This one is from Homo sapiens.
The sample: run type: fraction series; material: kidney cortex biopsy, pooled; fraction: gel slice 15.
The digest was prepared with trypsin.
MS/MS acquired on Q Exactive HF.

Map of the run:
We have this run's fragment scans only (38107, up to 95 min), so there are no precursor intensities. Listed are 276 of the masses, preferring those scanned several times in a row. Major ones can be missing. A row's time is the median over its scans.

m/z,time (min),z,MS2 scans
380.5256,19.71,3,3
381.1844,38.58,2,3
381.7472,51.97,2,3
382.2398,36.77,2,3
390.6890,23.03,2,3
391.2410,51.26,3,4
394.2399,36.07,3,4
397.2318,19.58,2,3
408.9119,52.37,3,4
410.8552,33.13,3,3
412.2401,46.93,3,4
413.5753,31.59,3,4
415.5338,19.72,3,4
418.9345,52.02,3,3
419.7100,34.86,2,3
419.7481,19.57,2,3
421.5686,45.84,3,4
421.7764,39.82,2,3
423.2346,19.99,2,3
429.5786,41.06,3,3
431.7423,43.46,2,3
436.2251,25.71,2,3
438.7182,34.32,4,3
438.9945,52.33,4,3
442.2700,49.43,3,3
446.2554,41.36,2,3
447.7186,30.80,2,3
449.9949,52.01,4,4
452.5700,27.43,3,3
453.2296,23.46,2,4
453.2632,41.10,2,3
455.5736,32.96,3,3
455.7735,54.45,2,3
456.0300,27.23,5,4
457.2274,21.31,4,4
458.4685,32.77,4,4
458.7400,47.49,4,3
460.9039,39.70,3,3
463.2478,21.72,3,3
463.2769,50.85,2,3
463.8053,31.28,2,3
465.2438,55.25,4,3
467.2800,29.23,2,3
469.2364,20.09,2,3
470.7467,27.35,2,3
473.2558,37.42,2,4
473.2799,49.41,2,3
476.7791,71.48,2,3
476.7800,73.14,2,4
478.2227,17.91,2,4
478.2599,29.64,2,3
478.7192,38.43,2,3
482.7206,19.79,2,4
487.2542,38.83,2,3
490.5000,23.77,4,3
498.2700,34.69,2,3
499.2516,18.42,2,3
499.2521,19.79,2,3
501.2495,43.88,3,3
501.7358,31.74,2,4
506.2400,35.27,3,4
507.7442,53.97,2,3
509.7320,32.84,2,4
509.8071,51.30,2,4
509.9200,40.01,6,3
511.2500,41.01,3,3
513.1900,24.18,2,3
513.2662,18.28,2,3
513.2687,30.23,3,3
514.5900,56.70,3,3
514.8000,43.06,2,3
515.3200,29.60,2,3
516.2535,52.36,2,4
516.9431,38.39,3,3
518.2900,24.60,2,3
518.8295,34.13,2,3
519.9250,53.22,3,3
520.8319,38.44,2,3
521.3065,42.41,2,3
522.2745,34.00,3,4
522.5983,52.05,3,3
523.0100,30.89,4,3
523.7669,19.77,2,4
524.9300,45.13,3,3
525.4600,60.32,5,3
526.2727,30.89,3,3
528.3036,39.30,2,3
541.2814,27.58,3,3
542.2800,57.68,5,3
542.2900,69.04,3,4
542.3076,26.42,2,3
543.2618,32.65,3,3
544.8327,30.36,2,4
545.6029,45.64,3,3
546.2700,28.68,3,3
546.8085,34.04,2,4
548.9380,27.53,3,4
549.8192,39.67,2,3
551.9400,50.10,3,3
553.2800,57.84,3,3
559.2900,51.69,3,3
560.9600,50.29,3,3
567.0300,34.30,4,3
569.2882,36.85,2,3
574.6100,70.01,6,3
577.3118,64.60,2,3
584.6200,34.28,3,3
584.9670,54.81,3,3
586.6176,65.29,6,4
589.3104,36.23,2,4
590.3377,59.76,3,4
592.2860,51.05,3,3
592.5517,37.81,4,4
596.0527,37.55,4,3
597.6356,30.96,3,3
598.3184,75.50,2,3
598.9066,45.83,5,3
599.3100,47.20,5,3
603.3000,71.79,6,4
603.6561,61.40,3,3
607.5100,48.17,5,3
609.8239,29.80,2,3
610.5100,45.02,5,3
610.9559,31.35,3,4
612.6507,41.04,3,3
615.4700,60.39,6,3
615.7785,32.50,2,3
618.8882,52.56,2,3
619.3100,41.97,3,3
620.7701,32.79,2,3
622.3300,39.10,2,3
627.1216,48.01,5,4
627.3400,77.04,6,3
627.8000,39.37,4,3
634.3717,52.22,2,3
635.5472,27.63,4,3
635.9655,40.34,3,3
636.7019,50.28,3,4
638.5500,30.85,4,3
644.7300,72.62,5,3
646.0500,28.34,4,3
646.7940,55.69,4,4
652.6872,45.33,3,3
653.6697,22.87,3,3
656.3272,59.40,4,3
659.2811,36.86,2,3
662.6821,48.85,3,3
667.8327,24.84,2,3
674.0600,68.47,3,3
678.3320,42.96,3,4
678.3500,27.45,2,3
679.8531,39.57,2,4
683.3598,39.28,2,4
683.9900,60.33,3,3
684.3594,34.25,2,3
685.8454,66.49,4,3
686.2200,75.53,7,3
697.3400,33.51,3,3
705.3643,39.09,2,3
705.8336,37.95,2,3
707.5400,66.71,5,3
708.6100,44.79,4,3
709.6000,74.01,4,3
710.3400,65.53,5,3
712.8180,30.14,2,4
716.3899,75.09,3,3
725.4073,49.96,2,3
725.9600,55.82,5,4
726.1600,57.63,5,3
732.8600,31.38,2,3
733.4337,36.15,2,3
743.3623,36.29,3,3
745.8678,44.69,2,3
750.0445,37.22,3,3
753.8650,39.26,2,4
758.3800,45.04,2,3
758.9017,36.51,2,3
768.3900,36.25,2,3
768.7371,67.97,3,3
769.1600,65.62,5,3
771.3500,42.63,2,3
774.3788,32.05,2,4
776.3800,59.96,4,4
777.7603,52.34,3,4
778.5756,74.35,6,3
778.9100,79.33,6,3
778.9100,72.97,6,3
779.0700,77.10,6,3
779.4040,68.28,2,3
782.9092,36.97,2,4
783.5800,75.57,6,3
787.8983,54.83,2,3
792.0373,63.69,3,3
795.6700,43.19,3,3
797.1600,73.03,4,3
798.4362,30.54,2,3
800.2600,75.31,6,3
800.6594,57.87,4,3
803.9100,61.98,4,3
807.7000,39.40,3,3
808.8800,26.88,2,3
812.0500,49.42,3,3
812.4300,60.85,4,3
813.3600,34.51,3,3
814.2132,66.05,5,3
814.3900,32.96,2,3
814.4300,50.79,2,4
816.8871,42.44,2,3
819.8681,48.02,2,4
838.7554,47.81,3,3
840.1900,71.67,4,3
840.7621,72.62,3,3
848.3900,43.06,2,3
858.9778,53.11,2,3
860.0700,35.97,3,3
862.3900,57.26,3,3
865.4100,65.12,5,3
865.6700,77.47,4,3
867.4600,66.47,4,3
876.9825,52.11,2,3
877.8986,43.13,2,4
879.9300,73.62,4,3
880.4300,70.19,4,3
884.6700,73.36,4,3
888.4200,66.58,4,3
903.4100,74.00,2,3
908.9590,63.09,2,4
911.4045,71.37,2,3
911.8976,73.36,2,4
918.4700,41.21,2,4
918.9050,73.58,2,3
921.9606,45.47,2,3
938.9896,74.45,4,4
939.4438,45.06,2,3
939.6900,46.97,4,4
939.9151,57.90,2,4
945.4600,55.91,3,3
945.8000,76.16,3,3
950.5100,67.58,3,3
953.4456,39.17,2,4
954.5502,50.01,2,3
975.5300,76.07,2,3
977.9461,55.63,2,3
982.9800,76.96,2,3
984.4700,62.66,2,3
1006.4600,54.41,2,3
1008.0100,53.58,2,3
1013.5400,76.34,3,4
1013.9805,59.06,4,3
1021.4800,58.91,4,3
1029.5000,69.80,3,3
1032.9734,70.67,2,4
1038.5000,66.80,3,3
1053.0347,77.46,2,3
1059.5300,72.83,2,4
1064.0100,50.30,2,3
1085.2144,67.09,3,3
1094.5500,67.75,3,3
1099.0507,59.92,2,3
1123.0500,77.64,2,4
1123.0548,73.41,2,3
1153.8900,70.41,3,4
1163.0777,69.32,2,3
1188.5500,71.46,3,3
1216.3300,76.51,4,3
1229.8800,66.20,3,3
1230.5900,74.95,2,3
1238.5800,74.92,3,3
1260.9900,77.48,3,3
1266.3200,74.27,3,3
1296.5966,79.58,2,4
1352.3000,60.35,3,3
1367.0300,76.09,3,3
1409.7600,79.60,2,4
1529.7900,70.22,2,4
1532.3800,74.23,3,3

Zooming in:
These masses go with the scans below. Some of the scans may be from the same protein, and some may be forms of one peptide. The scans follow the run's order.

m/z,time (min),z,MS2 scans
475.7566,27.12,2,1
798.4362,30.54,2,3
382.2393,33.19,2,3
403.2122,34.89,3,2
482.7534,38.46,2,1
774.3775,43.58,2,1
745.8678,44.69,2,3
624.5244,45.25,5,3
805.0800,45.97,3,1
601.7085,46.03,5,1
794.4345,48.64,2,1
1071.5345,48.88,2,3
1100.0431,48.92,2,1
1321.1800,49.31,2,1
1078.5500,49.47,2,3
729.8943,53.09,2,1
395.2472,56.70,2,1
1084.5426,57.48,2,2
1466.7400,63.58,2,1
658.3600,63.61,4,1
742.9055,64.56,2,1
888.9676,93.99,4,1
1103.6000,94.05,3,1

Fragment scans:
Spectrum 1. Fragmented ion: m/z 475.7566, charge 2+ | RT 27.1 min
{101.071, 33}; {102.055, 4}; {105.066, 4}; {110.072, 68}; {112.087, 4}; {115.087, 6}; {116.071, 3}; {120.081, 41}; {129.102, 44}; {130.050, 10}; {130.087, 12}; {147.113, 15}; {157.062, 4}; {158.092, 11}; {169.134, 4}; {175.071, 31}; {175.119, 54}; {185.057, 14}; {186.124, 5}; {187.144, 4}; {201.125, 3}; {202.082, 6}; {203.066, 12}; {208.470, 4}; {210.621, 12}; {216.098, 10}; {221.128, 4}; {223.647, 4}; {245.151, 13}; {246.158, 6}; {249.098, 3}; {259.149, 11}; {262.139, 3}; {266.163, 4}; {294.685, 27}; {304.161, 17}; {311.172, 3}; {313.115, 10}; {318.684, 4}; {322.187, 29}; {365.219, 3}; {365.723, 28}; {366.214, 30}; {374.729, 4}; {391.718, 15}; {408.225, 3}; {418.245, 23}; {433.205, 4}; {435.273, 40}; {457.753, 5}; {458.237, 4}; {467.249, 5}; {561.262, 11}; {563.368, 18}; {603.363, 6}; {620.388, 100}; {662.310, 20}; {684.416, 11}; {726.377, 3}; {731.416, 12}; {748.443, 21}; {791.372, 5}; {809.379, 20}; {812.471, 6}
Interpreted peaks: {"immonium Q": 101.071, "immonium R-NH3": 112.087, "immonium F": 120.081, "y1-NH3+": 158.092, "a2+": 175.071, "y1+": 175.119, "b2-H2O+": 185.057, "int(GK)": 186.124, "b2+": 203.066, "int(SQ)": 216.098, "b3-H2O+": 313.115, "y2+": 322.187, "y6-NH3++": 366.214, "y6++": 374.729, "y7++": 418.245, "y3+": 435.273, "precursor-NH3++": 467.249, "y4+": 563.368, "y5-NH3+": 603.363, "y5+": 620.388, "y6-NH3+": 731.416, "y6+": 748.443}
Proposed sequence: DSQGKLFR (0.99)
From: Fructose-bisphosphate aldolase B (ALDOB, P05062)
Likely also present: HKGPPVFTQEER (3+, m/z 475.58): b2+ 266.163, y2+ 304.161, y3+ 433.205, y4+ 561.262, y5+ 662.310, y6+ 809.379

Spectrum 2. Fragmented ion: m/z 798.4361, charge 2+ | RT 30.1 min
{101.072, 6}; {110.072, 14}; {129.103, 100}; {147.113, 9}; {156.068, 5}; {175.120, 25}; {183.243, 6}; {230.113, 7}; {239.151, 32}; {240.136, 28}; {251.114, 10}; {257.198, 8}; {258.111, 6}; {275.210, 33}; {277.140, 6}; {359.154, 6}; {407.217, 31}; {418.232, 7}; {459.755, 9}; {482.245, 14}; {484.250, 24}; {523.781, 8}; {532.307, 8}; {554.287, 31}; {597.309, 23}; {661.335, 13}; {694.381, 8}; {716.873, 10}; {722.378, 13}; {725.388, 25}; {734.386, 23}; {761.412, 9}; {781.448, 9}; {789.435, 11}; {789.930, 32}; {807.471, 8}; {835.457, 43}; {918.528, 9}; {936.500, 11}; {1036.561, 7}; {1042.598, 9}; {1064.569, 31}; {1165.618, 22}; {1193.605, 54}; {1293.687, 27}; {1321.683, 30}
Interpreted peaks: {"immonium Q": 101.072, "immonium H": 110.072, "y1-H2O+": 129.103, "y1+": 147.113, "int(TQ)": 230.113, "b2+": 251.114, "y2-H2O+": 257.198, "int(QE)": 258.111, "y2+": 275.210, "b3+": 407.217, "b7++": 418.232, "b8-H2O++": 459.755, "b9-H2O++": 523.781, "y4+": 532.307, "b4+": 554.287, "b10++": 597.309, "b11++": 661.335, "a6+": 694.381, "b12-NH3++": 716.873, "b6+": 722.378, "b12++": 725.388, "y6+": 761.412, "precursor-H2O++": 789.435, "precursor-NH3++": 789.930, "b7+": 835.457, "b8+": 936.500, "y9+": 1042.598, "b9+": 1064.569, "a10+": 1165.618, "b10+": 1193.605, "b11+": 1321.683}
Proposed sequence: (ac)-AHRFPALTQEQKK (0.99)
From: Fructose-bisphosphate aldolase B (ALDOB, P05062)

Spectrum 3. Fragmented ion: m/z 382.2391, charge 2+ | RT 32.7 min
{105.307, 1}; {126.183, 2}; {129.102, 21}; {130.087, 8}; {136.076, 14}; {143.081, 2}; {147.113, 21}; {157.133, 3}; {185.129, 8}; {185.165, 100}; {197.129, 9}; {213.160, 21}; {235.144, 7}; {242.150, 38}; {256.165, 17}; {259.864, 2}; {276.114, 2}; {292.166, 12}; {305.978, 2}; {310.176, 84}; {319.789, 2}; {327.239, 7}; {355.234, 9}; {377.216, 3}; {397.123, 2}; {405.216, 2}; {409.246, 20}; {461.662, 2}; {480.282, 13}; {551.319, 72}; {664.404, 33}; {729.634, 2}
Interpreted peaks: {"y1-H2O+": 129.102, "y1-NH3+": 130.087, "immonium Y": 136.076, "int(AA)": 143.081, "y1+": 147.113, "int(LA-CO)": 157.133, "int(LA)": 185.129, "a2+": 185.165, "b2+": 213.160, "int(AAV)": 242.150, "int(LAA)": 256.165, "y2-H2O+": 292.166, "y2+": 310.176, "a4+": 327.239, "b4+": 355.234, "int(AAVY)": 405.216, "y3+": 409.246, "y4+": 480.282, "y5+": 551.319, "y6+": 664.404}
Proposed sequence: VLAAVYK (0.99)
From: Fructose-bisphosphate aldolase B (ALDOB, P05062) (or a close relative)

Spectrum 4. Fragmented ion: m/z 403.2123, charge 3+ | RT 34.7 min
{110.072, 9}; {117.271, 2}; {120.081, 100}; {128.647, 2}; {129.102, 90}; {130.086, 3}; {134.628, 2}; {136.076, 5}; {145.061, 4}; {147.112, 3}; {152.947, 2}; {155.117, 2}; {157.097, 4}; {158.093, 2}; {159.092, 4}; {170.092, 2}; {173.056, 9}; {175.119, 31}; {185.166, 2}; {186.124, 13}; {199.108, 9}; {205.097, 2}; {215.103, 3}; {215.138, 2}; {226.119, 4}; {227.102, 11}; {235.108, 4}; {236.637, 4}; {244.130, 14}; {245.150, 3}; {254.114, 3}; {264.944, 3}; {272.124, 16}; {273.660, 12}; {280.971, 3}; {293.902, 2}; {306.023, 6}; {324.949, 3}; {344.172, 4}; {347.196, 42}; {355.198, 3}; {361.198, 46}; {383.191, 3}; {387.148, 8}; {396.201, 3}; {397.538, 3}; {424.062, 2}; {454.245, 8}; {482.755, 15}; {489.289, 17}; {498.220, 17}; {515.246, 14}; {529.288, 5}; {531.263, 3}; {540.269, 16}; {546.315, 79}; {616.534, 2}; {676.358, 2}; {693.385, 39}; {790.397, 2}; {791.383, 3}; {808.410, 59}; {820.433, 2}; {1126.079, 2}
Interpreted peaks: {"immonium F": 120.081, "int(GV-CO)": 129.102, "int(DG-CO)": 145.061, "int(GV)": 157.097, "y1-NH3+": 158.093, "immonium W": 159.092, "int(DG)": 173.056, "y1+": 175.119, "int(GK)": 186.124, "int(FG)": 205.097, "int(VD)": 215.103, "b2-H2O+": 226.119, "b2-NH3+": 227.102, "y3-NH3++": 236.637, "b2+": 244.130, "y3++": 245.150, "int(DGV)": 272.124, "y4++": 273.660, "y2-NH3+": 344.172, "y5++": 347.196, "y2+": 361.198, "b4-NH3+": 383.191, "int(DGVD)": 387.148, "y6-NH3++": 396.201, "precursor-NH3+++": 397.538, "y7++": 454.245, "y8++": 482.755, "y3+": 489.289, "b5-NH3+": 498.220, "b5+": 515.246, "y4-NH3+": 529.288, "y9-H2O++": 531.263, "y9++": 540.269, "y4+": 546.315, "y5-NH3+": 676.358, "y5+": 693.385, "y6-H2O+": 790.397, "y6-NH3+": 791.383, "y6+": 808.410}
Proposed sequence: KDGVDFGKWR (0.99)
From: Fructose-bisphosphate aldolase B (ALDOB, P05062)

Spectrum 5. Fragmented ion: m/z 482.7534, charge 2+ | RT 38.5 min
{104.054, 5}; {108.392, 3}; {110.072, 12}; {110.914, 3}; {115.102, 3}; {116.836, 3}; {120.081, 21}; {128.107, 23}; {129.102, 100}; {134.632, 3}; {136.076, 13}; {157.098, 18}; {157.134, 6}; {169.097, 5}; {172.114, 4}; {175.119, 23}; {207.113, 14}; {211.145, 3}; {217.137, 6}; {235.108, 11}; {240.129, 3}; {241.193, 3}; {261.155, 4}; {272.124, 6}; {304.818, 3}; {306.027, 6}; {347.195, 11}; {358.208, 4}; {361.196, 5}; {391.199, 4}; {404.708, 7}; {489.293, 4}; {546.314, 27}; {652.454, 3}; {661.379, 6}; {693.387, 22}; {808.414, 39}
Compared with scan 4, the neutral mass is about 243.12 Da lighter. The peaks in common include scan 4's y1+, y2+, y3+, y4+, y5+, y5++ and y6+. Shifted by that mass: that scan's b5+ to 272.124 (b3+ here).
Interpreted peaks: {"immonium F": 120.081, "a2+": 129.102, "b2+": 157.098, "y1+": 175.119, "b3+": 272.124, "y5++": 347.195, "y2+": 361.196, "y6++": 404.708, "y3+": 489.293, "y4+": 546.314, "y5+": 693.387, "y6+": 808.414}
Proposed sequence: GVDFGKWR (0.99)
From: Fructose-bisphosphate aldolase B (ALDOB, P05062)

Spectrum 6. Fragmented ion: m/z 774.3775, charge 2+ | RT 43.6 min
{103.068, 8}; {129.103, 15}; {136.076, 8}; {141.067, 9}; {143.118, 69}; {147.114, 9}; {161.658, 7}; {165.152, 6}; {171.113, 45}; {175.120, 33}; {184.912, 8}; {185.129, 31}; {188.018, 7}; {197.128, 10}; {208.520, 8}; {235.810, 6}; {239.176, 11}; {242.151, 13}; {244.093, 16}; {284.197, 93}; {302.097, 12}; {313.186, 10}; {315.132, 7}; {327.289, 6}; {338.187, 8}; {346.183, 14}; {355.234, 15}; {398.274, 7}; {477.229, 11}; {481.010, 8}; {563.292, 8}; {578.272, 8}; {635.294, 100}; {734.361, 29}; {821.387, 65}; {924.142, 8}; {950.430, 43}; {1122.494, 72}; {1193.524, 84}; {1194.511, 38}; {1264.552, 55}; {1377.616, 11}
Interpreted peaks: {"a2+": 143.118, "b2+": 171.113, "y1+": 175.120, "int(LA)": 185.129, "int(AD(cam))": 244.093, "b3+": 284.197, "int(D(cam)E)": 302.097, "int(AAD(cam))": 315.132, "y3+": 346.183, "b4+": 355.234, "y4+": 477.229, "y5+": 578.272, "y6+": 635.294, "y7+": 734.361, "y8+": 821.387, "y9+": 950.430, "y10+": 1122.494, "y11+": 1193.524, "y12+": 1264.552}
Proposed sequence: GILAAD(cam)ESVGTMGNR (0.90)
From: Fructose-bisphosphate aldolase B (ALDOB, P05062)

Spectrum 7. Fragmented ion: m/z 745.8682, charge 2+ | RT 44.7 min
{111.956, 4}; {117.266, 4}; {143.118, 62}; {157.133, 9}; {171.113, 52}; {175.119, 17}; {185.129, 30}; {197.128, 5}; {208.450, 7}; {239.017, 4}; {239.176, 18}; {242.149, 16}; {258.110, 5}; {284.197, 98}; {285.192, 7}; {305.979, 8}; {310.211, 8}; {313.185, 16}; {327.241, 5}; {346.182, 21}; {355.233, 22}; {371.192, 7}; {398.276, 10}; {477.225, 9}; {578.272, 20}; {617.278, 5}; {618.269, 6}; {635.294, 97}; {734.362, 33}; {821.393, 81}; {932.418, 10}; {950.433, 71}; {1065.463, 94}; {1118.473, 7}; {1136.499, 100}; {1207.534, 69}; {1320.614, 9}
Against scan 6, this peptide measures about 57.02 Da lighter. Shared peaks include that scan's y1+, y3+, y4+, y5+, y6+, y7+, y8+ and y9+. Moved by the same mass: scan 6's y10+ to 1065.463, y11+ to 1136.499, y12+ to 1207.534.
Interpreted peaks: {"a2+": 143.118, "int(LA-CO)": 157.133, "b2+": 171.113, "y1+": 175.119, "int(LA)": 185.129, "int(AAD)": 258.110, "b3+": 284.197, "a4+": 327.241, "y3+": 346.182, "b4+": 355.233, "int(LAAD)": 371.192, "y4+": 477.225, "y5+": 578.272, "y6-H2O+": 617.278, "y6-NH3+": 618.269, "y6+": 635.294, "y7+": 734.362, "y8+": 821.393, "y9-H2O+": 932.418, "y9+": 950.433, "y10+": 1065.463, "y11+": 1136.499, "y12+": 1207.534, "y13+": 1320.614}
Proposed sequence: GILAADESVGTMGNR (0.99)
From: Fructose-bisphosphate aldolase B (ALDOB, P05062)

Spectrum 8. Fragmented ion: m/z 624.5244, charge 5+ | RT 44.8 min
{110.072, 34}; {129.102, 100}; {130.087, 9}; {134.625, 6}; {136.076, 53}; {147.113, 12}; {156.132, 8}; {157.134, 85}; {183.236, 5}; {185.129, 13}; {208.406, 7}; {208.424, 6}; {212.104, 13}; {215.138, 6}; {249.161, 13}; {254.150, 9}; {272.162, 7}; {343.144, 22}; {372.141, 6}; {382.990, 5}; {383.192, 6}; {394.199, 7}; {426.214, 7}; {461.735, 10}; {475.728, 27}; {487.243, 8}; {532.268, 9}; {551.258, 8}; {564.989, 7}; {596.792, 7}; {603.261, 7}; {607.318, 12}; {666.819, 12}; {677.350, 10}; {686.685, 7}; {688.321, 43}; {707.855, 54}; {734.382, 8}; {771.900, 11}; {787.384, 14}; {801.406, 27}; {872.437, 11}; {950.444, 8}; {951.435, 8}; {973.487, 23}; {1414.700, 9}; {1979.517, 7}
Interpreted peaks: {"immonium H": 110.072, "y1-H2O+": 129.102, "y1-NH3+": 130.087, "immonium Y": 136.076, "y1+": 147.113, "a2+": 157.134, "b2+": 185.129, "int(PN)": 212.104, "int(TL)": 215.138, "int(GTL-H2O)": 254.150, "int(GTL)": 272.162, "int(PNM)": 343.144, "b7++": 394.199, "b8++": 475.728, "y9++": 487.243, "b9++": 532.268, "b5+": 551.258, "b10++": 596.792, "y5+": 607.318, "b12-H2O++": 666.819, "b6+": 688.321, "y13++": 707.855, "y14++": 771.900, "b7+": 787.384, "y7+": 801.406, "y8+": 872.437, "b8+": 950.444, "y9+": 973.487, "y13+": 1414.700}
Proposed sequence: ALNDHHVYLEGTLLKPNMVTAGHAC(cam)TKK (0.99)
From: Fructose-bisphosphate aldolase B (ALDOB, P05062)

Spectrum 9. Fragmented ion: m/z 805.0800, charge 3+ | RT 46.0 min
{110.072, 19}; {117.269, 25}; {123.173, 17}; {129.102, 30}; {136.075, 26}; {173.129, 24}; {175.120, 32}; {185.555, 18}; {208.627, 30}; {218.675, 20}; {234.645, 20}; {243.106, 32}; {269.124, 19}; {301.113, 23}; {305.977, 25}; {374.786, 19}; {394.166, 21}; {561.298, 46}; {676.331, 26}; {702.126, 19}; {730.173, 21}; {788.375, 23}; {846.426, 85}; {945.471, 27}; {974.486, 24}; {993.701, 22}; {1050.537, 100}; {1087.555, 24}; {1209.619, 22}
Interpreted peaks: {"y1+": 175.120, "b3+": 243.106, "b5-NH3+": 394.166, "y5+": 561.298, "y6+": 676.331, "y8+": 846.426, "y18++": 945.471, "y9+": 974.486, "y20++": 1050.537, "y10+": 1087.555}
Proposed sequence: QGGAPLAGTNKETTIQGLDGLSER (0.90)
From: Fructose-bisphosphate aldolase B (ALDOB, P05062)

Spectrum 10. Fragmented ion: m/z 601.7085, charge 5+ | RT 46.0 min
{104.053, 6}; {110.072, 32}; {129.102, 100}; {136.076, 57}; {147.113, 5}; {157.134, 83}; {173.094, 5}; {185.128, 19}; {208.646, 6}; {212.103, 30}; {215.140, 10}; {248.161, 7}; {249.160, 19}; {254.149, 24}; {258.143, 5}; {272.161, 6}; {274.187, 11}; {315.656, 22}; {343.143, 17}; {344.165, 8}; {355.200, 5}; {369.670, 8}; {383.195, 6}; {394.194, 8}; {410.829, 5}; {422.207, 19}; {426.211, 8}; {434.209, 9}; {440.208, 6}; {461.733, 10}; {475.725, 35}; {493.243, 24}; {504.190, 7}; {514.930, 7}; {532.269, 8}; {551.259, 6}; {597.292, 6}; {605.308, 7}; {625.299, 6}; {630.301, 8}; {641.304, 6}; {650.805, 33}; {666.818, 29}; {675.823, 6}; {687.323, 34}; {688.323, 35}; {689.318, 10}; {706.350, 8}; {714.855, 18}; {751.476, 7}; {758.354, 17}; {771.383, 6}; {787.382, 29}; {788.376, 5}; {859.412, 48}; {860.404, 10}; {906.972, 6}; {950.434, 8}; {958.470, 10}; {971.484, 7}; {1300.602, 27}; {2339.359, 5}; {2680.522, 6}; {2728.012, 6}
Compared with scan 8, the neutral mass is about 114.08 Da lighter. The peaks in common include that scan's b5+, b6+, b7+, b7++, b8+, b8++, b9++ and y1+. Shifted by that mass: scan 8's y5+ to 493.243 (y4+ here), y7+ to 687.323 (y6+ here), y8+ to 758.354 (y7+ here), y9+ to 859.412 (y8+ here), y13+ to 1300.602 (y12+ here).
Interpreted peaks: {"immonium M": 104.053, "immonium H": 110.072, "y1-H2O+": 129.102, "immonium Y": 136.076, "y1+": 147.113, "a2+": 157.134, "b2+": 185.128, "int(PN)": 212.103, "int(TL)": 215.140, "y2+": 248.161, "int(GTL-H2O)": 254.149, "int(GTL)": 272.161, "y5++": 315.656, "int(PNM)": 343.143, "y6++": 344.165, "b7++": 394.194, "y3+": 422.207, "y12+++": 434.209, "b8++": 475.725, "y4+": 493.243, "int(NDHH)": 504.190, "b9++": 532.269, "b5+": 551.259, "b11++": 625.299, "y5+": 630.301, "y12++": 650.805, "b12-H2O++": 666.818, "b12++": 675.823, "y6+": 687.323, "b6+": 688.323, "y13-NH3++": 706.350, "y13++": 714.855, "y7+": 758.354, "b7+": 787.382, "y8+": 859.412, "y17++": 906.972, "b8+": 950.434, "y9+": 958.470, "y18++": 971.484, "y12+": 1300.602}
Proposed sequence: ALNDHHVYLEGTLLKPNMVTAGHAC(pam)TK (0.90)
From: Fructose-bisphosphate aldolase B (ALDOB, P05062)

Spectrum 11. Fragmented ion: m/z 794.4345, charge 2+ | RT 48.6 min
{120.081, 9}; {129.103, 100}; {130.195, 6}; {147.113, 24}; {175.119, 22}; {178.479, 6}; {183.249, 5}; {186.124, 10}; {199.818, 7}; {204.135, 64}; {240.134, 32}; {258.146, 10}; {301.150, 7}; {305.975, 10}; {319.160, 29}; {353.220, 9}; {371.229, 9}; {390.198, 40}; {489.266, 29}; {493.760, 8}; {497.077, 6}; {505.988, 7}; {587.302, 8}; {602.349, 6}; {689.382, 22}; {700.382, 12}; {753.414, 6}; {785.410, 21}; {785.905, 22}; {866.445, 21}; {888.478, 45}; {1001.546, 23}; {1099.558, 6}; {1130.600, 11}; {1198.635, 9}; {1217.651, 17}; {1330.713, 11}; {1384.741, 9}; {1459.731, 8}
Interpreted peaks: {"y1-H2O+": 129.103, "y1+": 147.113, "y2-H2O+": 186.124, "y2+": 204.135, "b2-H2O+": 240.134, "b2+": 258.146, "y3-H2O+": 301.150, "y3+": 319.160, "b3-H2O+": 353.220, "b3+": 371.229, "y4+": 390.198, "y5+": 489.266, "b9++": 493.760, "b5+": 587.302, "y6+": 602.349, "y7+": 689.382, "b6+": 700.382, "b7-H2O+": 753.414, "y9+": 888.478, "y11+": 1130.600, "y12+": 1217.651, "y13+": 1330.713, "b13+": 1384.741}
Proposed sequence: KELSEIAQSIVAN(deam)GK (0.99)
From: Fructose-bisphosphate aldolase B (ALDOB, P05062)

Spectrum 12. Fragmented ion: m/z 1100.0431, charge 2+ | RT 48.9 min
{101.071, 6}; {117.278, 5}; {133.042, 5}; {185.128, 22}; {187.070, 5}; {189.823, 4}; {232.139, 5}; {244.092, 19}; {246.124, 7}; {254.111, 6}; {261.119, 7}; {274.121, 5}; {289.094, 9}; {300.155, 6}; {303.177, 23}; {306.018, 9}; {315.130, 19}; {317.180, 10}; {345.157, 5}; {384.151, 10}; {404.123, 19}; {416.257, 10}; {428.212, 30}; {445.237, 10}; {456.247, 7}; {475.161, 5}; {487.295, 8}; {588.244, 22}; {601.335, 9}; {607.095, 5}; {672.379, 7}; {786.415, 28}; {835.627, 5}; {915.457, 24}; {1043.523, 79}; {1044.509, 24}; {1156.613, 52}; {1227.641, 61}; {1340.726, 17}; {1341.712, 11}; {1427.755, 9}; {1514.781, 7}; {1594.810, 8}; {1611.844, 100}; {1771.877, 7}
Interpreted peaks: -
Proposed sequence: no peptide assigned

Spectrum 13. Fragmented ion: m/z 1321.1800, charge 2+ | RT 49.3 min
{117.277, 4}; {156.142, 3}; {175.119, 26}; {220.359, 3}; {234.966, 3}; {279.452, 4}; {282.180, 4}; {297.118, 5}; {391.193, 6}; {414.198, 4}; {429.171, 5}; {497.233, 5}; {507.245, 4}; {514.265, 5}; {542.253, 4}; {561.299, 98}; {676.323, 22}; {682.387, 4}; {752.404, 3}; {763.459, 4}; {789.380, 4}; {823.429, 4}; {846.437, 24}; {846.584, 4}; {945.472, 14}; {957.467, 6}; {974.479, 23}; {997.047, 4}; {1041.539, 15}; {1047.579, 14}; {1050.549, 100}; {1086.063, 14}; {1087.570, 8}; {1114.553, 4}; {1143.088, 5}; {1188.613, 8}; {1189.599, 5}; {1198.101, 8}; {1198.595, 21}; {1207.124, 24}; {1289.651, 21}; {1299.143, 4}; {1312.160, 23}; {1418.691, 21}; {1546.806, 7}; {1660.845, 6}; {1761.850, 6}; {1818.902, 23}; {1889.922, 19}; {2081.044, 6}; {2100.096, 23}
Against scan 9, the neutral mass is about 228.13 Da heavier. The peaks in common include that scan's y1+, y5+, y6+, y8+, y9+, y10+, y18++ and y20++.
Interpreted peaks: {"y1+": 175.119, "int(APL)": 282.180, "y3+": 391.193, "b4+": 414.198, "b6+": 542.253, "y5+": 561.299, "y6+": 676.323, "b8+": 752.404, "b9+": 823.429, "y8+": 846.437, "y18++": 945.472, "y9-NH3+": 957.467, "y9+": 974.479, "y20-H2O++": 1041.539, "y20++": 1050.549, "y21++": 1086.063, "y10+": 1087.570, "y23++": 1143.088, "y11+": 1188.613, "y24-H2O++": 1198.101, "y24-NH3++": 1198.595, "y24++": 1207.124, "y12+": 1289.651, "precursor-H2O++": 1312.160, "y13+": 1418.691, "y14+": 1546.806, "y15+": 1660.845, "y17+": 1818.902, "y18+": 1889.922, "b21+": 2081.044, "y20+": 2100.096}
Proposed sequence: LDQGGAPLAGTNKETTIQGLDGLSER (0.99)
From: Fructose-bisphosphate aldolase B (ALDOB, P05062)

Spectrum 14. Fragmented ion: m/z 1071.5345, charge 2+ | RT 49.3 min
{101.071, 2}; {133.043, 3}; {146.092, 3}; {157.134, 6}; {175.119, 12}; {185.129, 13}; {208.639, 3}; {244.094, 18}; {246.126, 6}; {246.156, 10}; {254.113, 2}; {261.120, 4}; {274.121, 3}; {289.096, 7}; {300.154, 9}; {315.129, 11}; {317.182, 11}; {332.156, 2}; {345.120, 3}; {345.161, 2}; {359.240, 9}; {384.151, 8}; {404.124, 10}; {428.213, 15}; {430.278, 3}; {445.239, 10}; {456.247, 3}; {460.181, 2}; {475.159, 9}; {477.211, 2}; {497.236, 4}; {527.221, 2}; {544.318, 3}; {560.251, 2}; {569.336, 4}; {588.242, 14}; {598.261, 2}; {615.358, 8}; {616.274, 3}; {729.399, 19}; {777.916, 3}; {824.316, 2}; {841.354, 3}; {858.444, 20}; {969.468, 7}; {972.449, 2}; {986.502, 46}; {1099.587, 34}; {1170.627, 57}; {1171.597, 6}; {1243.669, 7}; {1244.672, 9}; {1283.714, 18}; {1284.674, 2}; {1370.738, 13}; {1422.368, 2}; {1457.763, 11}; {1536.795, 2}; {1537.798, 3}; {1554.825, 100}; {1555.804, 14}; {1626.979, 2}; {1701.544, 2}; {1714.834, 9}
Interpreted peaks: {"immonium Q": 101.071, "immonium C(cam)": 133.043, "a2+": 157.134, "y1+": 175.119, "b2+": 185.129, "int(DQ)": 244.094, "y2+": 246.156, "int(QC(cam))": 289.096, "b3+": 300.154, "int(ADQ)": 315.129, "int(C(cam)PS)": 345.120, "y3+": 359.240, "int(DQC(cam))": 404.124, "b4+": 428.213, "y4+": 430.278, "int(PSSLA)": 456.247, "int(ADQC(cam))": 475.159, "y5+": 544.318, "a5+": 560.251, "b5+": 588.242, "y6+": 615.358, "y7+": 729.399, "y15++": 777.916, "b8-H2O+": 841.354, "y8+": 858.444, "y9-NH3+": 969.468, "b9+": 972.449, "y9+": 986.502, "y10+": 1099.587, "y11+": 1170.627, "y12+": 1283.714, "y13+": 1370.738, "y14+": 1457.763, "y15-NH3+": 1537.798, "y15+": 1554.825}
Proposed sequence: IADQC(cam)PSSLAIQENANALAR (0.99)
From: Fructose-bisphosphate aldolase B (ALDOB, P05062)

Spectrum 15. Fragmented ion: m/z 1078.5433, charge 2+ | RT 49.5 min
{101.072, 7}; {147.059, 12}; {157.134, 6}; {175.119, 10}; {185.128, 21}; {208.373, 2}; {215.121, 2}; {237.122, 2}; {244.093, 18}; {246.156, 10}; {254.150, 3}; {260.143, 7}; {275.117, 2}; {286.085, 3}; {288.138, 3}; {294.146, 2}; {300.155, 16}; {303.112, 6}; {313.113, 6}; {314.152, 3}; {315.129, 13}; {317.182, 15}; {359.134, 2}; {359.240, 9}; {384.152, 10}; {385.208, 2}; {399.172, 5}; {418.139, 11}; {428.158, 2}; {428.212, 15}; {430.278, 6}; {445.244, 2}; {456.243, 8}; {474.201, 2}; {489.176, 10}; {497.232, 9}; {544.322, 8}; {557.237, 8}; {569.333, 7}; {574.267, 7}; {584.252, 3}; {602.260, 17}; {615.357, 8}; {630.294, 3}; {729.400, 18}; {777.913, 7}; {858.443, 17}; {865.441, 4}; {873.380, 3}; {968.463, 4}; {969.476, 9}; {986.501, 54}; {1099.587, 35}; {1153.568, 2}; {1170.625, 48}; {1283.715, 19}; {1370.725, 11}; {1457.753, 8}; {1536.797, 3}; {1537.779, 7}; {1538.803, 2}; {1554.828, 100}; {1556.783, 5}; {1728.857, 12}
Against scan 14, the neutral mass is about 14.02 Da heavier. The peaks in common include scan 14's y8+, y9+, y10+, y11+, y12+, y13+, y15+ and y15++. Shifted by that mass: scan 14's b5+ to 602.260.
Interpreted peaks: {"immonium Q": 101.072, "a2+": 157.134, "y1+": 175.119, "b2+": 185.128, "int(DQ)": 244.093, "y2+": 246.156, "int(QC(pam)-CO)": 275.117, "b3+": 300.155, "int(QC(pam))": 303.112, "int(ADQ)": 315.129, "y3+": 359.240, "int(PSSL)": 385.208, "int(DQC(pam))": 418.139, "b4+": 428.212, "y4+": 430.278, "int(PSSLA)": 456.243, "int(ADQC(pam))": 489.176, "y5+": 544.322, "int(PSSLAI)": 569.333, "a5+": 574.267, "b5-H2O+": 584.252, "b5+": 602.260, "y6+": 615.357, "y7+": 729.400, "y15++": 777.913, "y8+": 858.443, "b8+": 873.380, "y9-NH3+": 969.476, "y9+": 986.501, "y10+": 1099.587, "b11-NH3+": 1153.568, "y11+": 1170.625, "y12+": 1283.715, "y13+": 1370.725, "y15-H2O+": 1536.797, "y15+": 1554.828, "y16+": 1728.857}
Proposed sequence: IADQC(pam)PSSLAIQENANALAR (0.90)
From: Fructose-bisphosphate aldolase B (ALDOB, P05062)

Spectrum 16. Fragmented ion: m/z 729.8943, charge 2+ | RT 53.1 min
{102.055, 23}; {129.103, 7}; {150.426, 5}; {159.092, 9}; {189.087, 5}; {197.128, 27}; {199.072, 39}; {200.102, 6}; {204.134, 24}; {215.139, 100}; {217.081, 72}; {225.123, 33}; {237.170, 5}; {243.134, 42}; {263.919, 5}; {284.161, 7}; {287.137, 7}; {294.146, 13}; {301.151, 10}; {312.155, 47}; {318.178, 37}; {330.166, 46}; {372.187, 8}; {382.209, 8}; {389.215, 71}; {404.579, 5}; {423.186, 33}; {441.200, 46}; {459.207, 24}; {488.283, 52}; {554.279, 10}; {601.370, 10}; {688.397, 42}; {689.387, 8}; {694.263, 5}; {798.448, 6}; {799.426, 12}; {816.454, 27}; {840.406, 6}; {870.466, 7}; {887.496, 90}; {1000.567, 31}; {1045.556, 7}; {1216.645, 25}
Interpreted peaks: {"a1+": 102.055, "y1-H2O+": 129.103, "int(SE-CO)": 189.087, "int(SE-H2O)": 199.072, "int(AQ)": 200.102, "y2+": 204.134, "a2+": 215.139, "int(SE)": 217.081, "b2-H2O+": 225.123, "b2+": 243.134, "int(AQS)": 287.137, "y3-NH3+": 301.151, "b3-H2O+": 312.155, "y3+": 318.178, "b3+": 330.166, "y4-NH3+": 372.187, "y4+": 389.215, "b4-H2O+": 441.200, "b4+": 459.207, "y5+": 488.283, "b5-H2O+": 554.279, "y6+": 601.370, "y7+": 688.397, "y8-H2O+": 798.448, "y8-NH3+": 799.426, "y8+": 816.454, "b8-H2O+": 840.406, "y9-NH3+": 870.466, "y9+": 887.496, "y12+": 1216.645}
Proposed sequence: ELSEIAQSIVANGK (0.99)
From: Fructose-bisphosphate aldolase B (ALDOB, P05062)

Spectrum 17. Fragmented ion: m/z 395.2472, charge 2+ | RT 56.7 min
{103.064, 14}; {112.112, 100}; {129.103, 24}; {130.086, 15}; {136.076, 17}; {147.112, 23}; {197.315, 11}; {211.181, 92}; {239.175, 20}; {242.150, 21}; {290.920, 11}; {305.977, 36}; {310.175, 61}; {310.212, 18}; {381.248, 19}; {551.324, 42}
Compared with scan 3, the neutral mass is about 26.02 Da heavier. The peaks in common include scan 3's y1+ and y2+. Shifted by that mass: that scan's b2+ to 239.175, b4+ to 381.248.
Interpreted peaks: {"y1-H2O+": 129.103, "y1-NH3+": 130.086, "immonium Y": 136.076, "y1+": 147.112, "a2+": 211.181, "b2+": 239.175, "int(AAV)": 242.150, "y2+": 310.175, "b3+": 310.212, "b4+": 381.248}
Proposed sequence: (+26)-VLAAVYK (0.90)
From: Fructose-bisphosphate aldolase B (ALDOB, P05062) (or a close relative)

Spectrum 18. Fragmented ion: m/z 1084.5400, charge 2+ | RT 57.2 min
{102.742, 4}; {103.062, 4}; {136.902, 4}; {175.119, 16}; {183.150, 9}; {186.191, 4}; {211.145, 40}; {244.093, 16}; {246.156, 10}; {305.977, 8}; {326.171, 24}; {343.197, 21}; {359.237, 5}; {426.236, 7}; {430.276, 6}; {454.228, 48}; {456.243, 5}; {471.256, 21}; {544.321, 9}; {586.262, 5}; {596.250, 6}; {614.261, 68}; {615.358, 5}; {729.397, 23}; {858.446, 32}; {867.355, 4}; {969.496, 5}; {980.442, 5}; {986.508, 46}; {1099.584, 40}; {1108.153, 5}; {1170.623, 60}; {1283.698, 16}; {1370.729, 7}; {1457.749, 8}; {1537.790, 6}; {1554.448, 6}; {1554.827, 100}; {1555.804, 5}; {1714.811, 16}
Against scan 14, this peptide measures about 26.01 Da heavier. The peaks in common include scan 14's y7+, y8+, y9+, y10+, y11+, y12+, y13+ and y15+. Shifted by that mass: that scan's b2+ to 211.145, b3+ to 326.171, b4+ to 454.228, b5+ to 614.261.
Interpreted peaks: {"y1+": 175.119, "a2+": 183.150, "b2+": 211.145, "int(DQ)": 244.093, "y2+": 246.156, "b3+": 326.171, "y3+": 359.237, "a4+": 426.236, "y4+": 430.276, "b4+": 454.228, "int(PSSLA)": 456.243, "y5+": 544.321, "a5+": 586.262, "b5-H2O+": 596.250, "b5+": 614.261, "y6+": 615.358, "y7+": 729.397, "y8+": 858.446, "b8-H2O+": 867.355, "b9-H2O+": 980.442, "y9+": 986.508, "y10+": 1099.584, "y11+": 1170.623, "y12+": 1283.698, "y13+": 1370.729, "y15-NH3+": 1537.790, "y15+": 1554.827}
Proposed sequence: (+26)-IADQC(cam)PSSLAIQENANALAR (0.90)
From: Fructose-bisphosphate aldolase B (ALDOB, P05062)

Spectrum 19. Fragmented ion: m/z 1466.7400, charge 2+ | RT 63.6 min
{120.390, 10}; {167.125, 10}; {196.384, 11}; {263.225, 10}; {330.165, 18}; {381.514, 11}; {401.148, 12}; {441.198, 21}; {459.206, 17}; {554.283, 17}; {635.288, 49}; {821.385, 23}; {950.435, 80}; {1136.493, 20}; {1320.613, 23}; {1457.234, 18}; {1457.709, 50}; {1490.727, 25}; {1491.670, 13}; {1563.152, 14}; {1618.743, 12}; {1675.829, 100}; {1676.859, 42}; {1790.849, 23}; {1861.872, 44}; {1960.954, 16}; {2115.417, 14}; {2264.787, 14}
Interpreted peaks: {"b3+": 330.165, "b4-H2O+": 441.198, "b4+": 459.206, "b5-H2O+": 554.283, "y6+": 635.288, "y8+": 821.385, "y9+": 950.435, "y11+": 1136.493, "y13+": 1320.613, "precursor-H2O++": 1457.234, "precursor-NH3++": 1457.709, "y15+": 1490.727, "y17+": 1675.829, "y18+": 1790.849, "y19+": 1861.872, "y20+": 1960.954}
Proposed sequence: ELSEIAQSIVAN(deam)GKGILAADESVGTMGNR at M+1 (0.90)
From: Fructose-bisphosphate aldolase B (ALDOB, P05062)

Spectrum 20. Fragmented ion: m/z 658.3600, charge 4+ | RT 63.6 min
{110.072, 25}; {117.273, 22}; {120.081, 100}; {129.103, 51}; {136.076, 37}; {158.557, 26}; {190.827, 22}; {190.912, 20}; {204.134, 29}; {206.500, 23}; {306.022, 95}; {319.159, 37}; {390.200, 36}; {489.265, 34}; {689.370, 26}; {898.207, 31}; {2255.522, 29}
Relative to scan 11, this peptide measures about 1042.56 Da heavier. The peaks in common include scan 11's y2+, y3+, y4+, y5+ and y7+.
Interpreted peaks: {"immonium F": 120.081, "y1-H2O+": 129.103, "y2+": 204.134, "y3+": 319.159, "y4+": 390.200, "y5+": 489.265, "y7+": 689.370}
Proposed sequence: FPALTQEQKKELSEIAQSIVAN(deam)GK (0.60)
From: Fructose-bisphosphate aldolase B (ALDOB, P05062), if the peptide is right

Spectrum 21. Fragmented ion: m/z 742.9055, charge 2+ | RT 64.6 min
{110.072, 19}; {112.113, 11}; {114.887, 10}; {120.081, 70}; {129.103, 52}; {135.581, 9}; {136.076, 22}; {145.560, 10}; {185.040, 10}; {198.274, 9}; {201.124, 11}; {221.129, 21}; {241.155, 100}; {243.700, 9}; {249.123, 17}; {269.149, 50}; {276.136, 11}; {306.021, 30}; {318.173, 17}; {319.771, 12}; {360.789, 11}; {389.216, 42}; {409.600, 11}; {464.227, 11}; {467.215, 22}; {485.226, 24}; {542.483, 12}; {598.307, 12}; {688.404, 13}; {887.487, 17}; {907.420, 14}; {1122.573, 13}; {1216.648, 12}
Interpreted peaks: {"y1-H2O+": 129.103, "int(LS)": 201.124, "a2+": 241.155, "b2+": 269.149, "y3+": 318.173, "y4+": 389.216, "b4-H2O+": 467.215, "b4+": 485.226, "b5+": 598.307, "y7+": 688.404, "y9+": 887.487, "y12+": 1216.648}
Proposed sequence: (+26)-ELSEIAQSIVANGK (0.40)
From: Fructose-bisphosphate aldolase B (ALDOB, P05062), if the peptide is right

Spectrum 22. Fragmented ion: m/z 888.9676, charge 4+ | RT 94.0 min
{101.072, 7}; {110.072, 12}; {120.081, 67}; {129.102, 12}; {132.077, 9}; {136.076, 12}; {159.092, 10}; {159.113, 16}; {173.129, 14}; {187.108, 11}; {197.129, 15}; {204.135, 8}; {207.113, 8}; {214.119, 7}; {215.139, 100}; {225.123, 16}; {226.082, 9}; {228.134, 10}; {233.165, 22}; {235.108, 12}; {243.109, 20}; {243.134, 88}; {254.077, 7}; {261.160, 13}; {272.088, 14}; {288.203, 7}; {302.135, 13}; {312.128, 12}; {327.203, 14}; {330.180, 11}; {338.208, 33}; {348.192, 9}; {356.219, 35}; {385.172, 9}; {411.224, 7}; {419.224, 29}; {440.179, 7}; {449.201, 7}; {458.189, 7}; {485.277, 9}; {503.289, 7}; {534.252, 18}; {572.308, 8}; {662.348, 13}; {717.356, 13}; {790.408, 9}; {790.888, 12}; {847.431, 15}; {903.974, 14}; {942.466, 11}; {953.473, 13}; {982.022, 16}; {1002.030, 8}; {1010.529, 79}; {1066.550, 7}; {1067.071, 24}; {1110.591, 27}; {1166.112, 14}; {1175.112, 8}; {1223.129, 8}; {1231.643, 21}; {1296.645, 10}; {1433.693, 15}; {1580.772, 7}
Interpreted peaks: {"immonium Q": 101.072, "immonium H": 110.072, "immonium F": 120.081, "y1-H2O+": 129.102, "immonium Y": 136.076, "y2-NH3+": 187.108, "y2+": 204.135, "int(FS-CO)": 207.113, "int(GGV)": 214.119, "a2+": 215.139, "b2-H2O+": 225.123, "int(IN)": 228.134, "int(LF-CO)": 233.165, "int(FS)": 235.108, "int(NQ)": 243.109, "b2+": 243.134, "int(LF)": 261.160, "int(SVD)": 302.135, "int(IGGV)": 327.203, "int(LFS-H2O)": 330.180, "b3-H2O+": 338.208, "int(LFS)": 348.192, "b3+": 356.219, "y4+": 419.224, "int(FSVD)": 449.201, "b4-H2O+": 485.277, "b4+": 503.289, "y5+": 534.252, "b5-H2O+": 572.308, "y6+": 662.348, "y12++": 717.356, "y7+": 790.408, "y13++": 790.888, "y14++": 847.431, "y15++": 903.974, "y8+": 953.473, "y17++": 982.022, "y18++": 1010.529, "y9+": 1066.550, "y19++": 1067.071, "y20++": 1110.591, "y21-NH3++": 1166.112, "y22-NH3++": 1223.129, "y22++": 1231.643, "y11+": 1296.645, "y12+": 1433.693, "y13+": 1580.772}
Proposed sequence: EILFSVDSSINQSIGGVILFHETLYQKDSQGK (0.90)
From: Fructose-bisphosphate aldolase B (ALDOB, P05062)

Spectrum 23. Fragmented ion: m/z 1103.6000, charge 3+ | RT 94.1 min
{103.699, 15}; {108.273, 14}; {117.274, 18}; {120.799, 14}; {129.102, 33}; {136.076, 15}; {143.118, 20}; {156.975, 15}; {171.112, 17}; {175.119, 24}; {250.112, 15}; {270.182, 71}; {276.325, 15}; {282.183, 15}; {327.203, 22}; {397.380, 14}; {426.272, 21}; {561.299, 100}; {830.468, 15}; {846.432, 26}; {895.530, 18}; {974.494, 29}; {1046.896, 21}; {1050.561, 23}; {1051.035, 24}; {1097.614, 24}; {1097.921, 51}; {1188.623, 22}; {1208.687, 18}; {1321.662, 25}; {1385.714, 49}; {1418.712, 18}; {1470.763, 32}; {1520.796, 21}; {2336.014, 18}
Against scan 13, the neutral mass is about 667.43 Da heavier. Recurring here: scan 13's y1+, y5+, y8+, y9+, y11+ and y13+.
Interpreted peaks: {"a2+": 143.118, "b2+": 171.112, "y1+": 175.119, "b3+": 270.182, "int(APL)": 282.183, "b5+": 426.272, "y5+": 561.299, "y8+": 846.432, "y9+": 974.494, "y31+++": 1046.896, "y20++": 1051.035, "precursor-NH3+++": 1097.921, "y11+": 1188.623, "b13+": 1208.687, "y26++": 1321.662, "y27++": 1385.714, "y13+": 1418.712, "y29++": 1470.763}
Proposed sequence: GIVVGIKLDQGGAPLAGTN(deam)KETTIQGLDGLSER (0.75)
From: Fructose-bisphosphate aldolase B (ALDOB, P05062), if the peptide is right

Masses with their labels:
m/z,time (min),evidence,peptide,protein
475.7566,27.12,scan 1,DSQGKLFR,ALDOB
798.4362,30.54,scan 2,(ac)-AHRFPALTQEQKK,ALDOB
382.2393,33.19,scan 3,VLAAVYK,ALDOB (or a close relative)
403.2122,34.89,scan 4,KDGVDFGKWR,ALDOB
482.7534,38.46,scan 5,GVDFGKWR,ALDOB
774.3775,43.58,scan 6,GILAAD(cam)ESVGTMGNR,ALDOB
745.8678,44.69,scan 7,GILAADESVGTMGNR,ALDOB
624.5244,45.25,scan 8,ALNDHHVYLEGTLLKPNMVTAGHAC(cam)TKK,ALDOB
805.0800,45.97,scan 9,QGGAPLAGTNKETTIQGLDGLSER,ALDOB
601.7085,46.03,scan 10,ALNDHHVYLEGTLLKPNMVTAGHAC(pam)TK,ALDOB
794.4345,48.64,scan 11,KELSEIAQSIVAN(deam)GK,ALDOB
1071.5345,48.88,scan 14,IADQC(cam)PSSLAIQENANALAR,ALDOB
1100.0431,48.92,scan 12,unknown,-
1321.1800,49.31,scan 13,LDQGGAPLAGTNKETTIQGLDGLSER,ALDOB
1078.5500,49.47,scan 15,IADQC(pam)PSSLAIQENANALAR,ALDOB
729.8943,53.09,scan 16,ELSEIAQSIVANGK,ALDOB
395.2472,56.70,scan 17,(+26)-VLAAVYK,ALDOB (or a close relative)
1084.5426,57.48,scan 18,(+26)-IADQC(cam)PSSLAIQENANALAR,ALDOB
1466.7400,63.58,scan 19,ELSEIAQSIVAN(deam)GKGILAADESVGTMGNR at M+1,ALDOB
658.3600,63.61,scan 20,FPALTQEQKKELSEIAQSIVAN(deam)GK (uncertain),"ALDOB, if the peptide is right"
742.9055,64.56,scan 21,(+26)-ELSEIAQSIVANGK (only a guess),"ALDOB, if the peptide is right"
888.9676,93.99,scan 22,EILFSVDSSINQSIGGVILFHETLYQKDSQGK,ALDOB
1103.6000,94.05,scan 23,GIVVGIKLDQGGAPLAGTN(deam)KETTIQGLDGLSER (uncertain),"ALDOB, if the peptide is right"

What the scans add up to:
- Scans 1, 2, 3, 4, 5, 6, 7, 8, 9, 10, 11, 13, 14, 15, 16, 17, 18, 19 and 22: 15 peptides of Fructose-bisphosphate aldolase B (ALDOB, P05062). These scans cover residues 2-43, 61-95, 109-134, 140-149, 154-173 and 209-243 of its 364 residues. 1 of the peptides could also come from a close relative. Scans 20, 21 and 23 may belong here too.